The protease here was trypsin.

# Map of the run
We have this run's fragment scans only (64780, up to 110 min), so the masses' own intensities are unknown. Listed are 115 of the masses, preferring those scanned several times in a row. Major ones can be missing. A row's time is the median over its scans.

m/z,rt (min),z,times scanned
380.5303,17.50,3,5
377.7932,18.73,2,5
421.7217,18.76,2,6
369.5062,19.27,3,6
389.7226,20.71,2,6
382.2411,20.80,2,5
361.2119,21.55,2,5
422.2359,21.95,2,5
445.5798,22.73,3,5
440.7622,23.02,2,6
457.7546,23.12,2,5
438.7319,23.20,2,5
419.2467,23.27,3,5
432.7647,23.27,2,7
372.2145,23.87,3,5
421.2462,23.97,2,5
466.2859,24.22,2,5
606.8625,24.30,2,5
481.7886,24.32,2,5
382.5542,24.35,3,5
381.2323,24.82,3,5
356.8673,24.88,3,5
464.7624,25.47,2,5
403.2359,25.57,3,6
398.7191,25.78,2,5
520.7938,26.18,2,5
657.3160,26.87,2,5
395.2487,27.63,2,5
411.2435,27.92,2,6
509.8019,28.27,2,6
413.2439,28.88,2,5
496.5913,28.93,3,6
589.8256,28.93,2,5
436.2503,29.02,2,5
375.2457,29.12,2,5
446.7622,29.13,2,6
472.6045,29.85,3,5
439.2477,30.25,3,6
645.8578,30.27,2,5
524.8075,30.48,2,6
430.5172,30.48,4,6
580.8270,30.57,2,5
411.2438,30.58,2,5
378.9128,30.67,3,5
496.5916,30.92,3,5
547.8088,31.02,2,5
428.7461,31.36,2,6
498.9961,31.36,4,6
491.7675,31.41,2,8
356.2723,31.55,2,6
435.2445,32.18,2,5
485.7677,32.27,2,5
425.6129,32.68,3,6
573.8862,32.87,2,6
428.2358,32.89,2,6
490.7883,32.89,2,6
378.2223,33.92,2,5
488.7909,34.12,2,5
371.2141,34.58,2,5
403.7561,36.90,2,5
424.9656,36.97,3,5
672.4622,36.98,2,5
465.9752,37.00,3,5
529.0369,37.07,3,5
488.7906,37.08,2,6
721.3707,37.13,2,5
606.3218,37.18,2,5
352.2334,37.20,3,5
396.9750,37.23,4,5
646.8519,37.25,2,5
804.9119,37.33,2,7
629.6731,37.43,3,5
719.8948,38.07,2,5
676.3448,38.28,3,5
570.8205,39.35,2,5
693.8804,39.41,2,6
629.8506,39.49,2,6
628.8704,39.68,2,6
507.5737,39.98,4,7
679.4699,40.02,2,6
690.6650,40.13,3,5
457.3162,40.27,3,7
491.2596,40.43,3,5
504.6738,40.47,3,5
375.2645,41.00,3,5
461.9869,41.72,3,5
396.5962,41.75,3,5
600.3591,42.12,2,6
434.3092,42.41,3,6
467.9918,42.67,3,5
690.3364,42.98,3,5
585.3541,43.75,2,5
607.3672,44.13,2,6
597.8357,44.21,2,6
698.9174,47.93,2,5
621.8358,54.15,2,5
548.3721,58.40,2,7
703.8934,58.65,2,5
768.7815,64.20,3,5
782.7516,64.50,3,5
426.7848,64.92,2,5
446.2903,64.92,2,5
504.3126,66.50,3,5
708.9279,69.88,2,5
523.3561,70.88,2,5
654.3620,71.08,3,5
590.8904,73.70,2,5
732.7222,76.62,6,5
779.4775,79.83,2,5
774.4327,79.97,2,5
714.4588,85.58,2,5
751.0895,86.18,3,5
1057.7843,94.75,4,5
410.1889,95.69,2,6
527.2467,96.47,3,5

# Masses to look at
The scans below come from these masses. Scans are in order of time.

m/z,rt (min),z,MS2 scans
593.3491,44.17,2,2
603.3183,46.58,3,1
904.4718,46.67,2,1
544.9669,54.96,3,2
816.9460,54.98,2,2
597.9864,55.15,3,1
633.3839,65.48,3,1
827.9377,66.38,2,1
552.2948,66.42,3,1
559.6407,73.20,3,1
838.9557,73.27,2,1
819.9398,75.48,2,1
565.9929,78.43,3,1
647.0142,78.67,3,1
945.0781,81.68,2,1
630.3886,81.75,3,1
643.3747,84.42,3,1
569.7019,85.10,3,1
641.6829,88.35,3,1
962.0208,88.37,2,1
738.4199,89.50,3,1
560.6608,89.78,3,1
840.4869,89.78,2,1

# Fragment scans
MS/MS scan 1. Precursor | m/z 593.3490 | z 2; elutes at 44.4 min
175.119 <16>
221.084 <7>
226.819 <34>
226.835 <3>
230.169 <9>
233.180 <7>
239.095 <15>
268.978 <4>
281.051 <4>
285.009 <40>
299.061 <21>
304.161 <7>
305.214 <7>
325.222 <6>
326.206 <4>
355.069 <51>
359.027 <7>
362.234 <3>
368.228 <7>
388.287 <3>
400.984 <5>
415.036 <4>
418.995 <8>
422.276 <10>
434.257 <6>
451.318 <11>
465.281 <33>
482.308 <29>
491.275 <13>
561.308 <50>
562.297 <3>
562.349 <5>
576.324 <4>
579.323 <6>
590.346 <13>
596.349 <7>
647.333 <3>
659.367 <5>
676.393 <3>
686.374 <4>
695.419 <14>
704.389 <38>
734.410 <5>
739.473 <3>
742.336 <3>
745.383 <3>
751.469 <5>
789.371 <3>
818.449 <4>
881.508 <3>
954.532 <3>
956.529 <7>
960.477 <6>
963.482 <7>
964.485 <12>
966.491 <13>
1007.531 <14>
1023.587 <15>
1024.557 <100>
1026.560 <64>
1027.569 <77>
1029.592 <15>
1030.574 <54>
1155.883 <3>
Marked peaks: 704.389 -> b4; 465.281 -> y4-NH3; 482.308 -> y4; 175.119 -> y1; 695.419 -> y6; 491.275 -> b2; 590.346 -> b3; 596.349 -> y5; 368.228 -> y3-NH3; 305.214 -> cleaved tag; 579.323 -> y5-NH3; 562.349 -> a3; 686.374 -> b4-H2O; 676.393 -> a4; 362.234 -> b1
Likeliest peptide: [+304.2071]-GEVNPPLR (confident, 99%)

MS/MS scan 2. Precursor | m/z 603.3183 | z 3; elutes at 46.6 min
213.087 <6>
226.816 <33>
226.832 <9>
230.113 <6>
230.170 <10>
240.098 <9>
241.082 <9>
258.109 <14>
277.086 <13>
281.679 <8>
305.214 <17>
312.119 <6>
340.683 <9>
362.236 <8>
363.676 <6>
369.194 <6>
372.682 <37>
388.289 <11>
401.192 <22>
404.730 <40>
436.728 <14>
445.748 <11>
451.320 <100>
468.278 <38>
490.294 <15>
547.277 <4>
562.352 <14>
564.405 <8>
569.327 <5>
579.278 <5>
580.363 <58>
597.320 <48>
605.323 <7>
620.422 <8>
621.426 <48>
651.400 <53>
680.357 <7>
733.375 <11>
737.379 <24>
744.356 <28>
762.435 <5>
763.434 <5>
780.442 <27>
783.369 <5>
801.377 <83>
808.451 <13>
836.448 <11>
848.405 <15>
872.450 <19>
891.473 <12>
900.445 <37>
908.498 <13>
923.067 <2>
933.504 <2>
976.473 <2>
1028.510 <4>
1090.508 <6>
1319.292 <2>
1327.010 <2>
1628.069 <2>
Marked peaks: 451.320 -> y1; 801.377 -> b4; 580.363 -> y2; 651.400 -> y3; 597.320 -> b2; 468.278 -> b1; 900.445 -> b5; 744.356 -> b3; 780.442 -> y4; 737.379 -> b4-CH4SO; 872.450 -> a5; 305.214 -> cleaved tag; 562.352 -> y2-H2O; 258.109 -> internal-QE; 277.086 -> internal-EM[+15.9949]; 908.498 -> y5; 891.473 -> y5-NH3; 445.748 -> y5-H2O++; 836.448 -> b5-CH4SO; 240.098 -> internal-QE-H2O; 281.679 -> y2-H2O++; 680.357 -> b3-CH4SO; 230.113 -> internal-QE-CO; 783.369 -> b4-H2O; 569.327 -> a2; 762.435 -> y4-H2O; 1028.510 -> b6
Likeliest peptide: [+304.2071]-YEM[+15.9949]GVQEAEK[+304.2071] (confident, 99%)
Looks chimeric with: [+304.2071]-GQNEDQNVGIK[+304.2071] (3+, m/z 604.00): 490.294 -> b2; 564.405 -> y2; 621.426 -> y3; 733.375 -> b4; 848.405 -> b5; 1090.508 -> b7

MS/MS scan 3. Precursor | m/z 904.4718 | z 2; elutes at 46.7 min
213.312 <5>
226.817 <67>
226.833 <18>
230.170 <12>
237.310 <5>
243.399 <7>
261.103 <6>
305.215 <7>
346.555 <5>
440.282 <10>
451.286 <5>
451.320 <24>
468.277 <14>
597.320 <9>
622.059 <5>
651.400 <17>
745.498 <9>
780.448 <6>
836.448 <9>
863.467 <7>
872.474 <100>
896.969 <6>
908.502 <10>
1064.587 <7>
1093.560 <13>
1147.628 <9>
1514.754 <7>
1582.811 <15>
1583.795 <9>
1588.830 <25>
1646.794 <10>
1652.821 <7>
Same neutral mass as scan 2, at another charge and at about the same time. Recurring here: that scan's b1, b2, y1, y3, y4 and y5.
Marked peaks: 872.474 -> precursor-CH4SO++; 451.320 -> y1; 651.400 -> y3; 468.277 -> b1; 440.282 -> a1; 908.502 -> y5; 597.320 -> b2; 1147.628 -> y8-CH4SO; 836.448 -> b5-CH4SO; 1064.587 -> y7; 305.215 -> cleaved tag; 780.448 -> y4
Likeliest peptide: [+304.2071]-YEM[+15.9949]GVQEAEK[+304.2071] (confident, 99%)

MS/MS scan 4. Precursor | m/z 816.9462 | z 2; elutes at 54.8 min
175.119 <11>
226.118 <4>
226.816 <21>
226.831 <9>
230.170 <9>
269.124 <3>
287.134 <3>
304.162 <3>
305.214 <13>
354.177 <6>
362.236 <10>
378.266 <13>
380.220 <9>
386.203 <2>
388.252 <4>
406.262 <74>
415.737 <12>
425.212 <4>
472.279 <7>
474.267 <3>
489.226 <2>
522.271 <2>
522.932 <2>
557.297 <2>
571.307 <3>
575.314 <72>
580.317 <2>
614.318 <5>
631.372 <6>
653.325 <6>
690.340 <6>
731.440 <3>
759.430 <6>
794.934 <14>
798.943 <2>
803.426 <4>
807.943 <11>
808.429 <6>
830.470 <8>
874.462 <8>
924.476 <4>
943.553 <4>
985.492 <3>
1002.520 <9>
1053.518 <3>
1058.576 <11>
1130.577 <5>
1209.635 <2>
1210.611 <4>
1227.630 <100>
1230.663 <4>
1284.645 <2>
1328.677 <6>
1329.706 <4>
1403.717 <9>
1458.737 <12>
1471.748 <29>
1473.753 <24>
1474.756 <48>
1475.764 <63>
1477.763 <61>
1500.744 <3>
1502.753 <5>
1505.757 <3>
Marked peaks: 1227.630 -> y11; 406.262 -> b1; 575.314 -> y5; 378.266 -> a1; 305.214 -> cleaved tag; 1058.576 -> b7; 175.119 -> y1; 807.943 -> precursor-H2O++; 1002.520 -> y9; 874.462 -> y8; 830.470 -> b5; 690.340 -> y6; 653.325 -> internal-PQQALD; 808.429 -> precursor-NH3++; 759.430 -> b4; 631.372 -> b3; 354.177 -> internal-PQQ; 1130.577 -> y10; 614.318 -> y11++; 1210.611 -> y11-NH3; 943.553 -> b6; 803.426 -> y7; 226.118 -> internal-PQ; 1230.663 -> b9; 425.212 -> internal-PQQA; 985.492 -> y9-NH3; 474.267 -> y4; 287.134 -> y2-NH3; 304.162 -> y2; 731.440 -> a4; 386.203 -> y3-NH3
Likeliest peptide: [+304.2071]-TPQQALDTAVER (confident, 99%)

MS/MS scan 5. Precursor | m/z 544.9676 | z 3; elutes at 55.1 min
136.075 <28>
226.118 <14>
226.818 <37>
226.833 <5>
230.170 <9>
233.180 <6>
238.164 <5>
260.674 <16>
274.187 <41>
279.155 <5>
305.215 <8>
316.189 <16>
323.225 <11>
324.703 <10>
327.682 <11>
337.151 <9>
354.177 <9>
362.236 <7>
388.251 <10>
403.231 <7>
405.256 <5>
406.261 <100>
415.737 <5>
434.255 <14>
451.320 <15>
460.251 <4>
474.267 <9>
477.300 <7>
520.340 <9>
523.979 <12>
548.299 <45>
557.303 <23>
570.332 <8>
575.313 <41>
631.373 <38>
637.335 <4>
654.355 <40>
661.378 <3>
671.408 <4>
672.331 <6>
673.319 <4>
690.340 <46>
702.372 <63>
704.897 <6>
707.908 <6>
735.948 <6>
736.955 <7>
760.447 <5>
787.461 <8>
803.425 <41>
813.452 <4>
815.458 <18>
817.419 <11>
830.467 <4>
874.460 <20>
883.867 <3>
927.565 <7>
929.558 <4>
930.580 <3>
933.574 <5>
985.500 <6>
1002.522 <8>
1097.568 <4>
The same neutral mass as scan 4, at another charge and at about the same time. The peaks in common include scan 4's b3, b5, y4, y5, y6, y7, y8 and y9.
Marked peaks: 406.261 -> b1; 690.340 -> y6; 575.313 -> y5; 803.425 -> y7; 631.373 -> b3; 557.303 -> y5-H2O; 874.460 -> y8; 474.267 -> y4; 354.177 -> internal-PQQ; 305.215 -> cleaved tag; 1002.522 -> y9; 403.231 -> y3; 985.500 -> y9-NH3; 672.331 -> y6-H2O; 279.155 -> y5-H2O++; 830.467 -> b5; 673.319 -> y6-NH3
Likeliest peptide: [+304.2071]-TPQQALDTAVER (confident, 99%)
Looks chimeric with: [+304.2071]-ENPGIYPPADVR (3+, m/z 544.63): 274.187 -> y2; 460.251 -> y4; 548.299 -> b2; 654.355 -> y6; 702.372 -> b4; 815.458 -> b5; 817.419 -> y7

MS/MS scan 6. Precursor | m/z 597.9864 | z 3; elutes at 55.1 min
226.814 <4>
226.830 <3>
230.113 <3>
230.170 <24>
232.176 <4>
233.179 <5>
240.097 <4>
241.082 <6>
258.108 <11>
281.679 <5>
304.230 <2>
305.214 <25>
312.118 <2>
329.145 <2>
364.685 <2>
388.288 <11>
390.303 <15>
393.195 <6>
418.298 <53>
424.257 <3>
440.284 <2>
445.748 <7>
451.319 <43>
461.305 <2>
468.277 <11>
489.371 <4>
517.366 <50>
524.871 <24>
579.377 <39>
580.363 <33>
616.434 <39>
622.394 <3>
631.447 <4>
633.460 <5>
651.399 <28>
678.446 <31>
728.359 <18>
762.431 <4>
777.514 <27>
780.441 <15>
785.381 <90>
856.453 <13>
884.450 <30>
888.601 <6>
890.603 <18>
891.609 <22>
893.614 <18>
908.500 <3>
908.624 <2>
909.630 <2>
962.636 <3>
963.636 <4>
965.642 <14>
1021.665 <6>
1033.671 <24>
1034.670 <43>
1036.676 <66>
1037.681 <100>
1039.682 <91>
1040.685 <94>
Compared with scan 3, this peptide measures about 15.99 Da lighter. Recurring here: scan 3's b1, y1, y3, y4 and y5.
Marked peaks: 785.381 -> b4; 451.319 -> y1; 580.363 -> y2; 884.450 -> b5; 651.399 -> y3; 305.214 -> cleaved tag; 728.359 -> b3; 780.441 -> y4; 856.453 -> a5; 468.277 -> b1; 445.748 -> y5-H2O++; 281.679 -> y2-H2O++; 762.431 -> y4-H2O; 908.500 -> y5; 440.284 -> a1; 329.145 -> internal-QEA
Likeliest peptide: [+304.2071]-YEMGVQEAEK[+304.2071] (confident, 99%)

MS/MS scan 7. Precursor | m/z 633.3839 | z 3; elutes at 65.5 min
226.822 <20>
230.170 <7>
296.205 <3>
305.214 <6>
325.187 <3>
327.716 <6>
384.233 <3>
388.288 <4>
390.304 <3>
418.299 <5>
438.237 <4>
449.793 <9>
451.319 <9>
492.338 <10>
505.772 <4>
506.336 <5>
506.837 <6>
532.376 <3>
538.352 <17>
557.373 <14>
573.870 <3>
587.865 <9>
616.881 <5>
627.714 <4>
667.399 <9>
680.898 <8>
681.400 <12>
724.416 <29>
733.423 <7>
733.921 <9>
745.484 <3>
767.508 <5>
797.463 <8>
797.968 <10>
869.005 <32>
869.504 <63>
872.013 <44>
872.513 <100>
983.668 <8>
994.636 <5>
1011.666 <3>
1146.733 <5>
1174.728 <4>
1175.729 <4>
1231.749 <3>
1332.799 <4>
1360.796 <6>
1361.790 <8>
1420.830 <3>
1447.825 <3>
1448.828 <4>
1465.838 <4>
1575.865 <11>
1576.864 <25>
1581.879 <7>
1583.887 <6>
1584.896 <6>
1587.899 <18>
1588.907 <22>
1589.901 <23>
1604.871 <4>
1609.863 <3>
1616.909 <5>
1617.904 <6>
Marked peaks: 724.416 -> y4; 538.352 -> y2; 557.373 -> b2-NH3; 681.400 -> b9++ M+1; 451.319 -> y1; 587.865 -> b7++; 449.793 -> b5++; 667.399 -> y3; 1361.790 -> b9 M+1; 680.898 -> b9++; 983.668 -> a6; 1360.796 -> b9; 506.837 -> b6++ M+1; 305.214 -> cleaved tag; 327.716 -> b3-NH3++; 506.336 -> b6++; 1146.733 -> a7; 767.508 -> b4-NH3; 994.636 -> b6-NH3; 418.299 -> b1; 1175.729 -> b7 M+1; 627.714 -> precursor-NH3+++; 1174.728 -> b7; 1332.799 -> a9; 1448.828 -> b10 M+1; 1011.666 -> b6; 325.187 -> internal-PLN; 1447.825 -> b10; 1231.749 -> b8; 390.304 -> a1
Likeliest peptide: [+304.2071]-LRPLNLYGESK[+304.2071] (confident, 99%)

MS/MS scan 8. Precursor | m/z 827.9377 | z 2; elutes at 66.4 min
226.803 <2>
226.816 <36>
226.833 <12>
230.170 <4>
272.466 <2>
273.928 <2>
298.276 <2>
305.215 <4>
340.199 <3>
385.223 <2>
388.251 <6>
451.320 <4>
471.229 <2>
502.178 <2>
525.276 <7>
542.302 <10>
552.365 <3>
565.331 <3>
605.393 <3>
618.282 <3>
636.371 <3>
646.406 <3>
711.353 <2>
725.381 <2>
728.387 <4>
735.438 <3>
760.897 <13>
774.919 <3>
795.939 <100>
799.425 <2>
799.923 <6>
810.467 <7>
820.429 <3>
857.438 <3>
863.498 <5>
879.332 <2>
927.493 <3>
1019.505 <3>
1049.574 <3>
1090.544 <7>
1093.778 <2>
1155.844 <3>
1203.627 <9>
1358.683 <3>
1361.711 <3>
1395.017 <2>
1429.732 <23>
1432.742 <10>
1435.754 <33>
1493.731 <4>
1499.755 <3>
Marked peaks: 795.939 -> precursor-CH4SO++; 542.302 -> y5; 1203.627 -> y10; 525.276 -> y5-NH3; 1090.544 -> y9; 863.498 -> b5-CH4SO; 305.215 -> cleaved tag; 728.387 -> y6; 565.331 -> b2; 735.438 -> b4-CH4SO; 1049.574 -> b6-CH4SO; 927.493 -> b5; 1019.505 -> y8; 636.371 -> b3; 799.425 -> b4; 711.353 -> y6-NH3
Likeliest peptide: [+304.2071]-M[+15.9949]LAYQWPGNVR (fairly confident, 90%)

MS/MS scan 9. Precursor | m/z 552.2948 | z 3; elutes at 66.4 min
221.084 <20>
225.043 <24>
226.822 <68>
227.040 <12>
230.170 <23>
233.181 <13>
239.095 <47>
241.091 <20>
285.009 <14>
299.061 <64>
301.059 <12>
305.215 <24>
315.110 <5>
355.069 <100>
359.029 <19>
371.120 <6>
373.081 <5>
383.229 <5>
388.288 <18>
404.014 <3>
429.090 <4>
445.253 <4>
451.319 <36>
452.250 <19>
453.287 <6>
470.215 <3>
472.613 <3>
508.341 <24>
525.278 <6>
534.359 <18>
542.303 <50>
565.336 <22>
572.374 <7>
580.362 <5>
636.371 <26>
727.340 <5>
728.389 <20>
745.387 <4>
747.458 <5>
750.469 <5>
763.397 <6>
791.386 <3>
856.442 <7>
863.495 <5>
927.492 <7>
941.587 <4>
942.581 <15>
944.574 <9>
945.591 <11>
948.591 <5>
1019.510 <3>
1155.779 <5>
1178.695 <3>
The same neutral mass as scan 8, in a different charge state and at about the same time. Shared peaks include that scan's b2, b3, b5, y5, y6 and y8.
Marked peaks: 542.303 -> y5; 636.371 -> b3; 305.215 -> cleaved tag; 565.336 -> b2; 728.389 -> y6; 452.250 -> b1; 927.492 -> b5; 572.374 -> b3-CH4SO; 856.442 -> y7; 525.278 -> y5-NH3; 863.495 -> b5-CH4SO; 445.253 -> y4; 1019.510 -> y8
Likeliest peptide: [+304.2071]-M[+15.9949]LAYQWPGNVR (confident, 99%)

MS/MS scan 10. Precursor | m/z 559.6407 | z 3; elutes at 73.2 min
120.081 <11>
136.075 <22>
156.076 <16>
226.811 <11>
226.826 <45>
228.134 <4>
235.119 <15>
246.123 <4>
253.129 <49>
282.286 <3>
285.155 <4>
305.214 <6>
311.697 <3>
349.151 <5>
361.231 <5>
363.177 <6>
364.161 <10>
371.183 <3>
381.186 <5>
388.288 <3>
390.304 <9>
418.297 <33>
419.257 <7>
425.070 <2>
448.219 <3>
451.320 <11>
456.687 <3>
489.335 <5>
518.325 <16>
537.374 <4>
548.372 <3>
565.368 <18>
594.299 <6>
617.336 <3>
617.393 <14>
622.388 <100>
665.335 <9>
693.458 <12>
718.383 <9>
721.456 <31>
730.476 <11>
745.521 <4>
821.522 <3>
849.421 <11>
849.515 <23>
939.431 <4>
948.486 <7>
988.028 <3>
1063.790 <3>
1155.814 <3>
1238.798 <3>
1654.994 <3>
Marked peaks: 622.388 -> b3; 253.129 -> y2; 418.297 -> b1; 721.456 -> b4; 849.515 -> b5; 136.075 -> immonium Y; 565.368 -> b2; 156.076 -> y1; 235.119 -> y2-H2O; 693.458 -> a4; 120.081 -> immonium F; 364.161 -> y3-NH3; 665.335 -> y6; 390.304 -> a1; 594.299 -> y5; 305.214 -> cleaved tag; 363.177 -> y3-H2O; 349.151 -> internal-YAN; 381.186 -> y3; 537.374 -> a2; 285.155 -> internal-GVQ; 228.134 -> internal-VQ; 939.431 -> y8-NH3; 448.219 -> internal-GVQY; 821.522 -> a5
Likeliest peptide: [+304.2071]-LFGVQYANVQPH (confident, 99%)

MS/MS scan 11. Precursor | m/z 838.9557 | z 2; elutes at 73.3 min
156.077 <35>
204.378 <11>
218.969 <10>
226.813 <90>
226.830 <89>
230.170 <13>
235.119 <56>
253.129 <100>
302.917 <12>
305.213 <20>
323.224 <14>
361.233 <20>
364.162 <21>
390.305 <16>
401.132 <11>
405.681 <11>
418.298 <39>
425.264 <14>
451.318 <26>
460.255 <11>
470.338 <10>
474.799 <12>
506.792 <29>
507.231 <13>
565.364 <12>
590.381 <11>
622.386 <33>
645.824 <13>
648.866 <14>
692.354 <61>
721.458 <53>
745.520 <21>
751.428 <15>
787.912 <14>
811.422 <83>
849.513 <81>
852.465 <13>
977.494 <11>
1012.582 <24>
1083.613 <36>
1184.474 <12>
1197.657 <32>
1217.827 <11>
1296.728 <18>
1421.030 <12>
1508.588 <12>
The same neutral mass as scan 10, in a different charge state and at about the same time. Recurring here: scan 10's b1, b2, b3, b4, b5, y1 and y2.
Marked peaks: 253.129 -> y2; 849.513 -> b5; 235.119 -> y2-H2O; 721.458 -> b4; 418.298 -> b1; 1083.613 -> b7; 156.077 -> y1; 622.386 -> b3; 1197.657 -> b8; 1012.582 -> b6; 364.162 -> y3-NH3; 305.213 -> cleaved tag; 1296.728 -> b9; 390.305 -> a1; 565.364 -> b2
Likeliest peptide: [+304.2071]-LFGVQYANVQPH (confident, 99%)

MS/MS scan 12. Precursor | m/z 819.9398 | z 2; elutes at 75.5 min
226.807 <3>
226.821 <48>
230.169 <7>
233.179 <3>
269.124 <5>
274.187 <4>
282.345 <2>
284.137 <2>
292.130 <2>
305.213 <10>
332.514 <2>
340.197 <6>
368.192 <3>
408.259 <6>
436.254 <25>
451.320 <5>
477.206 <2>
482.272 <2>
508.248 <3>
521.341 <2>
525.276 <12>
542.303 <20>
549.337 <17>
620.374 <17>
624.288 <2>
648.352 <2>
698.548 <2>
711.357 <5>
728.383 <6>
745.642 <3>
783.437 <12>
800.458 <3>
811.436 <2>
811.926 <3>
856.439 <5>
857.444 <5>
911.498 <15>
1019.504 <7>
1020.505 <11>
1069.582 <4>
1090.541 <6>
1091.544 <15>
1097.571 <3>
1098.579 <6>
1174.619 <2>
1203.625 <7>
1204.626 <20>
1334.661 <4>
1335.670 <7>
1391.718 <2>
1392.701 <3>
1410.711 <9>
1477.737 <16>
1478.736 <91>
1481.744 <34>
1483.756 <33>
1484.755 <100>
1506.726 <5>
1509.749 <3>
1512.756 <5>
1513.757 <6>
Relative to scan 8, this peptide measures about 16.00 Da lighter. Recurring here: scan 8's y5, y6, y8, y9 and y10. Moved by the same mass: that scan's b2 to 549.337, b3 to 620.374, b4 to 783.437, b5 to 911.498.
Marked peaks: 436.254 -> b1; 542.303 -> y5; 620.374 -> b3; 549.337 -> b2; 911.498 -> b5; 525.276 -> y5-NH3; 783.437 -> b4; 305.213 -> cleaved tag; 1203.625 -> y10; 1019.504 -> y8; 728.383 -> y6; 1090.541 -> y9; 408.259 -> a1; 269.124 -> internal-PGN; 711.357 -> y6-NH3; 856.439 -> y7; 274.187 -> y2; 1069.582 -> a6; 1097.571 -> b6; 368.192 -> internal-PGNV; 521.341 -> a2
Likeliest peptide: [+304.2071]-MLAYQWPGNVR (confident, 99%)

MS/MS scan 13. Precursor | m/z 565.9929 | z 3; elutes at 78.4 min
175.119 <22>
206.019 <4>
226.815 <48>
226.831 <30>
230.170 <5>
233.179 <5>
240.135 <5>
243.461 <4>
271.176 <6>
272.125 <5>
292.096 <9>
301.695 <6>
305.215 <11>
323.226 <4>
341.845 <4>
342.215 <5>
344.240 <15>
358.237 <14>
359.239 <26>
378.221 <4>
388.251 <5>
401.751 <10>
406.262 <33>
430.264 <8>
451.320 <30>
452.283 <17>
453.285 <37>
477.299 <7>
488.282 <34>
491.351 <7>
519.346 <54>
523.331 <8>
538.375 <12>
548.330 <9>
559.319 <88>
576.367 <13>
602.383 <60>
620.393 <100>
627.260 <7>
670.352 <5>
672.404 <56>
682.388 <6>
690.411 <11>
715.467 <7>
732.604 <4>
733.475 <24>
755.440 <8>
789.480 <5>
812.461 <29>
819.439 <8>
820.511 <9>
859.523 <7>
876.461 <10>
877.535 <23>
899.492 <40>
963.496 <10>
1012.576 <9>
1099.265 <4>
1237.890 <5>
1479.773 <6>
Marked peaks: 620.393 -> b3; 559.319 -> y5; 602.383 -> b3-H2O; 672.404 -> y6; 519.346 -> b2; 899.492 -> y9-CH4SO; 488.282 -> y4; 406.262 -> b1; 812.461 -> y8-CH4SO; 359.239 -> y3; 733.475 -> b4; 877.535 -> b6; 175.119 -> y1; 305.215 -> cleaved tag; 963.496 -> y9; 876.461 -> y8; 292.096 -> internal-SGM[+15.9949]; 820.511 -> b5; 1012.576 -> y10-CH4SO; 755.440 -> y7-CH4SO; 819.439 -> y7; 715.467 -> b4-H2O; 491.351 -> a2; 859.523 -> b6-H2O; 271.176 -> y2-NH3; 272.125 -> internal-AEA; 342.215 -> y3-NH3
Likeliest peptide: [+304.2071]-TLTLSGM[+15.9949]LAEAIR (confident, 99%)

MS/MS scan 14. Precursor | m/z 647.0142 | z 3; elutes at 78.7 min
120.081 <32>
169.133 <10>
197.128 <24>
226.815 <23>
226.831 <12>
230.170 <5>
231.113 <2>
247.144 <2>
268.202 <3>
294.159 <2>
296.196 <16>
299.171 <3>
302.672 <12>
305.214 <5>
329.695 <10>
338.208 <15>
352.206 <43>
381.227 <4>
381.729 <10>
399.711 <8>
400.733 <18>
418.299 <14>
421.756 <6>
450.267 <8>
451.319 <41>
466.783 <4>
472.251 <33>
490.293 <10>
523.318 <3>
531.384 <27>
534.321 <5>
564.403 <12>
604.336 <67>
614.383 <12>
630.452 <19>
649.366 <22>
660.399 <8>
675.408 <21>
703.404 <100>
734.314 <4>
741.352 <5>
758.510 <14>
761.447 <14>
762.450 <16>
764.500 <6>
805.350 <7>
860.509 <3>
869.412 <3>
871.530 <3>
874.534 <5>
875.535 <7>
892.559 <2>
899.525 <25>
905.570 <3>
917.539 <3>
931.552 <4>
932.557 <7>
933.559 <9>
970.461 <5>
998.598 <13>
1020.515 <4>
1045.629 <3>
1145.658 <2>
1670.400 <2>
Marked peaks: 472.251 -> y4; 120.081 -> immonium F; 531.384 -> b2; 630.452 -> b3; 758.510 -> b4; 418.299 -> b1; 805.350 -> y7; 741.352 -> y7-CH4SO; 970.461 -> y9-CH4SO; 305.214 -> cleaved tag; 734.314 -> y6; 905.570 -> b5; 869.412 -> y8-CH4SO
Likeliest peptide: [+304.2071]-LLVQFTQAM[+15.9949]DPAER (confident, 99%)
Looks chimeric with: [+304.2071]-SAANILGLQAQIK[+304.2071] (3+, m/z 645.73): 451.319 -> y1; 534.321 -> b3; 564.403 -> y2; 761.447 -> b5; 874.534 -> b6; 931.552 -> b7

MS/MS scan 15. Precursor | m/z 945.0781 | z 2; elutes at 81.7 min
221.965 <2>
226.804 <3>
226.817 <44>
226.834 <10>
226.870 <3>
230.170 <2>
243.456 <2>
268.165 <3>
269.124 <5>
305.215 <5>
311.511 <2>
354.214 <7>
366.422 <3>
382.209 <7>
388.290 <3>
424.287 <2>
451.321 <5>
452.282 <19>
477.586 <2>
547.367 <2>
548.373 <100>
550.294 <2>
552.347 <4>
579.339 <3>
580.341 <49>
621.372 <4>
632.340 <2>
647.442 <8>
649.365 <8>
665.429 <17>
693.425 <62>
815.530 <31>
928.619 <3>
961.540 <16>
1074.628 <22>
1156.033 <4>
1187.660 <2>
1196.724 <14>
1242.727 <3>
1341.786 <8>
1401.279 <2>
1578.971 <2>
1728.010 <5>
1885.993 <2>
Marked peaks: 548.373 -> y2; 693.425 -> b3; 580.341 -> b2; 815.530 -> y5; 1074.628 -> b7; 452.282 -> b1; 665.429 -> a3; 961.540 -> b6; 1196.724 -> y9; 647.442 -> y3; 1341.786 -> b10; 382.209 -> internal-IPGN; 305.215 -> cleaved tag; 269.124 -> internal-PGN; 451.321 -> y1; 552.347 -> a2; 1242.727 -> b9; 928.619 -> y6; 268.165 -> internal-IPG; 424.287 -> a1; 550.294 -> internal-PGNIPA
Likeliest peptide: [+304.2071]-FQIPGNIPAVPK[+304.2071] (confident, 99%)

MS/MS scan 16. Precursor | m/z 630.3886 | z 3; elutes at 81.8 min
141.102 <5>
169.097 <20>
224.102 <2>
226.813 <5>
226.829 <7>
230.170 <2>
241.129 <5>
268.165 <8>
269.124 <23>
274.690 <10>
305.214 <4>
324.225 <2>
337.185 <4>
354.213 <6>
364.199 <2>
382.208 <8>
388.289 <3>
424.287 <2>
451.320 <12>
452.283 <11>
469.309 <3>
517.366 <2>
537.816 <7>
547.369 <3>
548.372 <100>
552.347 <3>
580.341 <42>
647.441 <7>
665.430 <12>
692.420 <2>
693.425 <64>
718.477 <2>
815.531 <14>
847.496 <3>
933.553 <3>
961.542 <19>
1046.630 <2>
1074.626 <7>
The same neutral mass as scan 15, at another charge and at about the same time. The peaks in common include that scan's b2, b3, b6, b7, y1, y2, y3 and y5.
Marked peaks: 548.372 -> y2; 693.425 -> b3; 580.341 -> b2; 269.124 -> internal-PGN; 169.097 -> internal-PA; 961.542 -> b6; 815.531 -> y5; 451.320 -> y1; 665.430 -> a3; 452.283 -> b1; 274.690 -> y2++; 268.165 -> internal-IPG; 382.208 -> internal-IPGN; 1074.626 -> b7; 647.441 -> y3; 141.102 -> internal-PA-CO; 305.214 -> cleaved tag; 847.496 -> b5; 552.347 -> a2; 933.553 -> a6; 718.477 -> y4; 1046.630 -> a7; 424.287 -> a1; 324.225 -> y3++
Likeliest peptide: [+304.2071]-FQIPGNIPAVPK[+304.2071] (confident, 99%)

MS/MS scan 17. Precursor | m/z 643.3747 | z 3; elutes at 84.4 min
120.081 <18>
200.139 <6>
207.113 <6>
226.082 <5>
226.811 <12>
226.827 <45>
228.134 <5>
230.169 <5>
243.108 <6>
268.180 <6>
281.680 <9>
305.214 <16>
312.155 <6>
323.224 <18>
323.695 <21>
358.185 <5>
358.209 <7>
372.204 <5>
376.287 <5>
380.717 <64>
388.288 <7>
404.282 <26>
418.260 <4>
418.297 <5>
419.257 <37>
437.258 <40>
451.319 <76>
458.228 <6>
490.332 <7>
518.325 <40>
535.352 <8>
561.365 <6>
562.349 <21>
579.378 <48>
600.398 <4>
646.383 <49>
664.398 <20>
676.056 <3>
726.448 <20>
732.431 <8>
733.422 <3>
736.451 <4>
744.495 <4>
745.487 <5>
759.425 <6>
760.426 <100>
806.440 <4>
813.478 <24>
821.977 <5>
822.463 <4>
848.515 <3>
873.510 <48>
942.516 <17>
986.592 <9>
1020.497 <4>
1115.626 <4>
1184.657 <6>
Marked peaks: 760.426 -> b4; 451.319 -> y1; 646.383 -> b3; 579.378 -> y2; 873.510 -> b5; 518.325 -> b2; 419.257 -> b1; 813.478 -> y4; 562.349 -> y2-NH3; 726.448 -> y3; 120.081 -> immonium F; 942.516 -> y5; 305.214 -> cleaved tag; 281.680 -> y2-NH3++; 986.592 -> b6; 732.431 -> a4; 490.332 -> a2; 200.139 -> internal-VQ-CO; 1184.657 -> b8-H2O; 561.365 -> y2-H2O; 243.108 -> internal-QN; 228.134 -> internal-VQ
Likeliest peptide: [+304.2071]-NVQNLLESFQK[+304.2071] (confident, 99%)

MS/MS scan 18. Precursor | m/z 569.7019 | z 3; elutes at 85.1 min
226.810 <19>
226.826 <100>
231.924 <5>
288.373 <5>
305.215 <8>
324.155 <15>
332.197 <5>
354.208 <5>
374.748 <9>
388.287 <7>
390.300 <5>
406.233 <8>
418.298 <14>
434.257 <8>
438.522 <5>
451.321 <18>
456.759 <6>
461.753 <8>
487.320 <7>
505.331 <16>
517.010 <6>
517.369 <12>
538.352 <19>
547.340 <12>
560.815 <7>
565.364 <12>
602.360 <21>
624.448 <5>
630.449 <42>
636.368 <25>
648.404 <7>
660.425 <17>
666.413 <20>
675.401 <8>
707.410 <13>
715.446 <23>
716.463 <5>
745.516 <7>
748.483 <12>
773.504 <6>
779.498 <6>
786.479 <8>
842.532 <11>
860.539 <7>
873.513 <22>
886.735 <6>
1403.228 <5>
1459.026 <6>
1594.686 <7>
Marked peaks: 538.352 -> y2; 451.321 -> y1; 660.425 -> b3; 748.483 -> y4; 547.340 -> b2; 842.532 -> b5-H2O; 374.748 -> y4++; 434.257 -> b1; 305.215 -> cleaved tag; 745.516 -> a4; 860.539 -> b5; 773.504 -> b4
Likeliest peptide: [+304.2071]-ELLISVPLSK[+304.2071] (confident, 99%)

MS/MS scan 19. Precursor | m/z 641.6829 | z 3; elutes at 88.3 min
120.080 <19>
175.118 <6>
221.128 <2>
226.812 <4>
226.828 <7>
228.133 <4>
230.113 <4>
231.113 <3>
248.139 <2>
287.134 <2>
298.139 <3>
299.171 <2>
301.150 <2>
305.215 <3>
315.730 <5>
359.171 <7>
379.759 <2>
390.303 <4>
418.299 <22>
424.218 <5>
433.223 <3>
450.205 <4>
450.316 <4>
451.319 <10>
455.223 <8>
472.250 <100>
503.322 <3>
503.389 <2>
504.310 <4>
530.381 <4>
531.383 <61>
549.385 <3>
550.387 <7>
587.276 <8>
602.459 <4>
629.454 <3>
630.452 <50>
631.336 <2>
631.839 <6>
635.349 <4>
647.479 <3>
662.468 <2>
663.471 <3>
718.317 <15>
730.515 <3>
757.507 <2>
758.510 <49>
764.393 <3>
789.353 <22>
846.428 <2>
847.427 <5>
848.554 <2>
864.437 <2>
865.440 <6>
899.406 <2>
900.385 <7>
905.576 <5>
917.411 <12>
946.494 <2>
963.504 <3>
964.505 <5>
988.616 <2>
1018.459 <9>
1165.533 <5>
Compared with scan 14, the neutral mass is about 15.99 Da lighter. The peaks in common include that scan's b1, b2, b3, b4, b5 and y4. Moved by the same mass: that scan's y6 to 718.317, y7 to 789.353.
Marked peaks: 472.250 -> y4; 531.383 -> b2; 630.452 -> b3; 758.510 -> b4; 789.353 -> y7; 418.299 -> b1; 120.080 -> immonium F; 718.317 -> y6; 917.411 -> y8; 1018.459 -> y9; 587.276 -> y5; 455.223 -> y4-NH3; 900.385 -> y8-NH3; 175.118 -> y1; 905.576 -> b5; 1165.533 -> y10; 602.459 -> a3; 390.303 -> a1; 230.113 -> internal-TQ; 228.133 -> internal-VQ; 450.205 -> y8-H2O++; 730.515 -> a4; 298.139 -> internal-PAE; 305.215 -> cleaved tag; 301.150 -> internal-TQA; 503.389 -> a2; 287.134 -> y2-NH3; 988.616 -> b6-H2O; 899.406 -> y8-H2O
Likeliest peptide: [+304.2071]-LLVQFTQAMDPAER (confident, 99%)
Looks chimeric with: [+304.2071]-QAMETVINALVK[+304.2071] (3+, m/z 642.38): 451.319 -> y1; 504.310 -> b2; 550.387 -> y2; 635.349 -> b3; 663.471 -> y3; 764.393 -> b4; 848.554 -> y5; 865.440 -> b5; 964.505 -> b6

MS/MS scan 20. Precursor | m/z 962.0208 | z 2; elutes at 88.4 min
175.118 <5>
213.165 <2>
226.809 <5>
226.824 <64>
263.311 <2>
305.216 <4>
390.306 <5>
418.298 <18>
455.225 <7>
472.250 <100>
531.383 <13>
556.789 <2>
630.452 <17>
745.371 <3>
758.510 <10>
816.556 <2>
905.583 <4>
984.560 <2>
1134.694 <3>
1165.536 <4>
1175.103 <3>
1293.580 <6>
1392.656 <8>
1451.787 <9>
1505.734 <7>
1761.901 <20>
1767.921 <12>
Same neutral mass as scan 19, in a different charge state and at about the same time. Recurring here: that scan's b1, b2, b3, b4, b5, y1, y4 and y10.
Marked peaks: 472.250 -> y4; 418.298 -> b1; 630.452 -> b3; 531.383 -> b2; 758.510 -> b4; 1451.787 -> b10; 1392.656 -> y12; 455.225 -> y4-NH3; 1505.734 -> y13; 1293.580 -> y11; 175.118 -> y1; 390.306 -> a1; 905.583 -> b5; 305.216 -> cleaved tag; 1165.536 -> y10; 1134.694 -> b7
Likeliest peptide: [+304.2071]-LLVQFTQAMDPAER (confident, 99%)

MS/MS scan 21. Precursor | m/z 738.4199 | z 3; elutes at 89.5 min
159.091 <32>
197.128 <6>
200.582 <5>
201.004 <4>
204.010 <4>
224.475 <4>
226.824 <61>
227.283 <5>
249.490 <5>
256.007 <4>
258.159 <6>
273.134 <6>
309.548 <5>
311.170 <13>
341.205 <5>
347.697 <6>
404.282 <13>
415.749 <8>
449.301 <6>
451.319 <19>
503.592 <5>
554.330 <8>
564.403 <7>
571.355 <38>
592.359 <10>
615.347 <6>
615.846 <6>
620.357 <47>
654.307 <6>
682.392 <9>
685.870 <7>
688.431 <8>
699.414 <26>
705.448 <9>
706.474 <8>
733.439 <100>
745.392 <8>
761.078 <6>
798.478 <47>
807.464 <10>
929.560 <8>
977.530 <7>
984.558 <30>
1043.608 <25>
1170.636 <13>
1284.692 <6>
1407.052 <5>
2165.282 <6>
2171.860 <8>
Marked peaks: 733.439 -> b4; 620.357 -> b3; 798.478 -> y7; 571.355 -> y5; 159.091 -> immonium W; 984.558 -> y8; 699.414 -> y6; 1043.608 -> b7; 311.170 -> internal-PVN; 1170.636 -> y9; 404.282 -> b1; 592.359 -> a3; 705.448 -> a4; 682.392 -> y6-NH3; 554.330 -> y5-NH3; 929.560 -> b6; 197.128 -> internal-PV; 1284.692 -> y10; 341.205 -> y6-H2O++
Likeliest peptide: [+304.2071]-VSELPVNWWVQPSVIR (confident, 99%)

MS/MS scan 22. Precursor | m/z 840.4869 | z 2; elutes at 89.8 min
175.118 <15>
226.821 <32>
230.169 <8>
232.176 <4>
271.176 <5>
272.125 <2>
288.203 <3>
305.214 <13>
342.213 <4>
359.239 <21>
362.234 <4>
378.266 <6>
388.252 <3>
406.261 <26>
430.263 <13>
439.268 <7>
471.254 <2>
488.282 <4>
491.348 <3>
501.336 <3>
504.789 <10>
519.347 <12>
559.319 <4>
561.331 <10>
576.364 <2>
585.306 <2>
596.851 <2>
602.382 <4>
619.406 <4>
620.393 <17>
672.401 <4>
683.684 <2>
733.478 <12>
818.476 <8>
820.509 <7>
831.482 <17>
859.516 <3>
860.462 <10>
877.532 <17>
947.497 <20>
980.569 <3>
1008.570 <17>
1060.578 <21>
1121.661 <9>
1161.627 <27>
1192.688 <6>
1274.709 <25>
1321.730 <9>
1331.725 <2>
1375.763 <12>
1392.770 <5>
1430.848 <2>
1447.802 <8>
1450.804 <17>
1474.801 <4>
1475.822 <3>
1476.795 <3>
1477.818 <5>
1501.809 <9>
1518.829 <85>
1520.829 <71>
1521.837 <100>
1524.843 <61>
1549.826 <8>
Relative to scan 13, the neutral mass is about 16.00 Da lighter. The peaks in common include scan 13's b4, b5, b6, y1, y3, y4, y5 and y6. Shifted by that mass: that scan's y8 to 860.462, y9 to 947.497.
Marked peaks: 1161.627 -> y11; 406.261 -> b1; 1274.709 -> y12; 359.239 -> y3; 1060.578 -> y10; 947.497 -> y9; 877.532 -> b6; 620.393 -> b3; 831.482 -> precursor-H2O++; 1008.570 -> b7; 175.118 -> y1; 305.214 -> cleaved tag; 519.347 -> b2; 733.478 -> b4; 860.462 -> y8; 1121.661 -> b8; 1321.730 -> b10; 820.509 -> b5; 1192.688 -> b9; 378.266 -> a1; 1392.770 -> b11; 271.176 -> y2-NH3; 602.382 -> b3-H2O; 488.282 -> y4; 559.319 -> y5; 672.401 -> y6; 342.213 -> y3-NH3; 501.336 -> b2-H2O; 980.569 -> a7; 859.516 -> b6-H2O; 491.348 -> a2; 288.203 -> y2; 471.254 -> y4-NH3; 272.125 -> internal-AEA
Likeliest peptide: [+304.2071]-TLTLSGMLAEAIR (confident, 99%)

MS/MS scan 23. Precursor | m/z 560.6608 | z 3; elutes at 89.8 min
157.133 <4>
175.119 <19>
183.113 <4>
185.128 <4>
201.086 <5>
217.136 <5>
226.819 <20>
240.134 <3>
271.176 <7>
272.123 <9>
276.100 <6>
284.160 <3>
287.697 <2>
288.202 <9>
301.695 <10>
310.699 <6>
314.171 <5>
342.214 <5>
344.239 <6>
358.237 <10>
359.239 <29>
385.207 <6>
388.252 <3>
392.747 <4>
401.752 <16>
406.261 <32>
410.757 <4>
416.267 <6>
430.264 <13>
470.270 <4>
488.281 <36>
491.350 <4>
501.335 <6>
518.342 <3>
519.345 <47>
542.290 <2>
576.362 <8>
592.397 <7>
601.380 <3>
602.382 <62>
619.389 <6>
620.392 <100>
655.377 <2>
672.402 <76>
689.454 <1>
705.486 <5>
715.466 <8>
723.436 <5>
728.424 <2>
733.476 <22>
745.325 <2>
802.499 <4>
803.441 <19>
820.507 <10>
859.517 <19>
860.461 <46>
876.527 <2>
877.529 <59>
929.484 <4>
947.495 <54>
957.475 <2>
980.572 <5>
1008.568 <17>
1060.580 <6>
Same neutral mass as scan 22, at another charge and at about the same time. Recurring here: that scan's y1, y2, y3, y4, y6, y8, y9 and y10.
Marked peaks: 620.392 -> b3; 672.402 -> y6; 602.382 -> b3-H2O; 877.529 -> b6; 947.495 -> y9; 519.345 -> b2; 860.461 -> y8; 488.281 -> y4; 406.261 -> b1; 359.239 -> y3; 733.476 -> b4; 175.119 -> y1; 803.441 -> y7; 859.517 -> b6-H2O; 1008.568 -> b7; 820.507 -> b5; 272.123 -> internal-AEA; 288.202 -> y2; 715.466 -> b4-H2O; 271.176 -> y2-NH3; 592.397 -> a3; 276.100 -> internal-SGM; 501.335 -> b2-H2O; 1060.580 -> y10; 385.207 -> internal-LAEA; 342.214 -> y3-NH3; 705.486 -> a4; 201.086 -> internal-AE; 980.572 -> a7; 314.171 -> internal-LAE; 157.133 -> internal-LA-CO; 185.128 -> internal-LA; 470.270 -> y4-H2O; 802.499 -> b5-H2O; 929.484 -> y9-H2O; 491.350 -> a2; 542.290 -> y5-NH3; 655.377 -> y6-NH3
Likeliest peptide: [+304.2071]-TLTLSGMLAEAIR (confident, 99%)

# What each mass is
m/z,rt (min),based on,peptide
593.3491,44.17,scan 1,[+304.2071]-GEVNPPLR
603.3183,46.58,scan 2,[+304.2071]-YEM[+15.9949]GVQEAEK[+304.2071]
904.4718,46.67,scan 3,[+304.2071]-YEM[+15.9949]GVQEAEK[+304.2071]
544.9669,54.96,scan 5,[+304.2071]-TPQQALDTAVER
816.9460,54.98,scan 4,[+304.2071]-TPQQALDTAVER
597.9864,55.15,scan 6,[+304.2071]-YEMGVQEAEK[+304.2071]
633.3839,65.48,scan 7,[+304.2071]-LRPLNLYGESK[+304.2071]
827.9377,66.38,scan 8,[+304.2071]-M[+15.9949]LAYQWPGNVR
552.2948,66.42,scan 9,[+304.2071]-M[+15.9949]LAYQWPGNVR
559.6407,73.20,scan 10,[+304.2071]-LFGVQYANVQPH
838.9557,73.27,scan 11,[+304.2071]-LFGVQYANVQPH
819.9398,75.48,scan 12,[+304.2071]-MLAYQWPGNVR
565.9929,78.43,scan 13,[+304.2071]-TLTLSGM[+15.9949]LAEAIR
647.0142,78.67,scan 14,[+304.2071]-LLVQFTQAM[+15.9949]DPAER
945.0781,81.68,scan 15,[+304.2071]-FQIPGNIPAVPK[+304.2071]
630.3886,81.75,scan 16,[+304.2071]-FQIPGNIPAVPK[+304.2071]
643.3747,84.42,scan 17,[+304.2071]-NVQNLLESFQK[+304.2071]
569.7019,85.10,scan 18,[+304.2071]-ELLISVPLSK[+304.2071]
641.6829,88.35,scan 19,[+304.2071]-LLVQFTQAMDPAER
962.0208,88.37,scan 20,[+304.2071]-LLVQFTQAMDPAER
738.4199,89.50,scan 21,[+304.2071]-VSELPVNWWVQPSVIR
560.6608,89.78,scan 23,[+304.2071]-TLTLSGMLAEAIR
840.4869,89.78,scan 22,[+304.2071]-TLTLSGMLAEAIR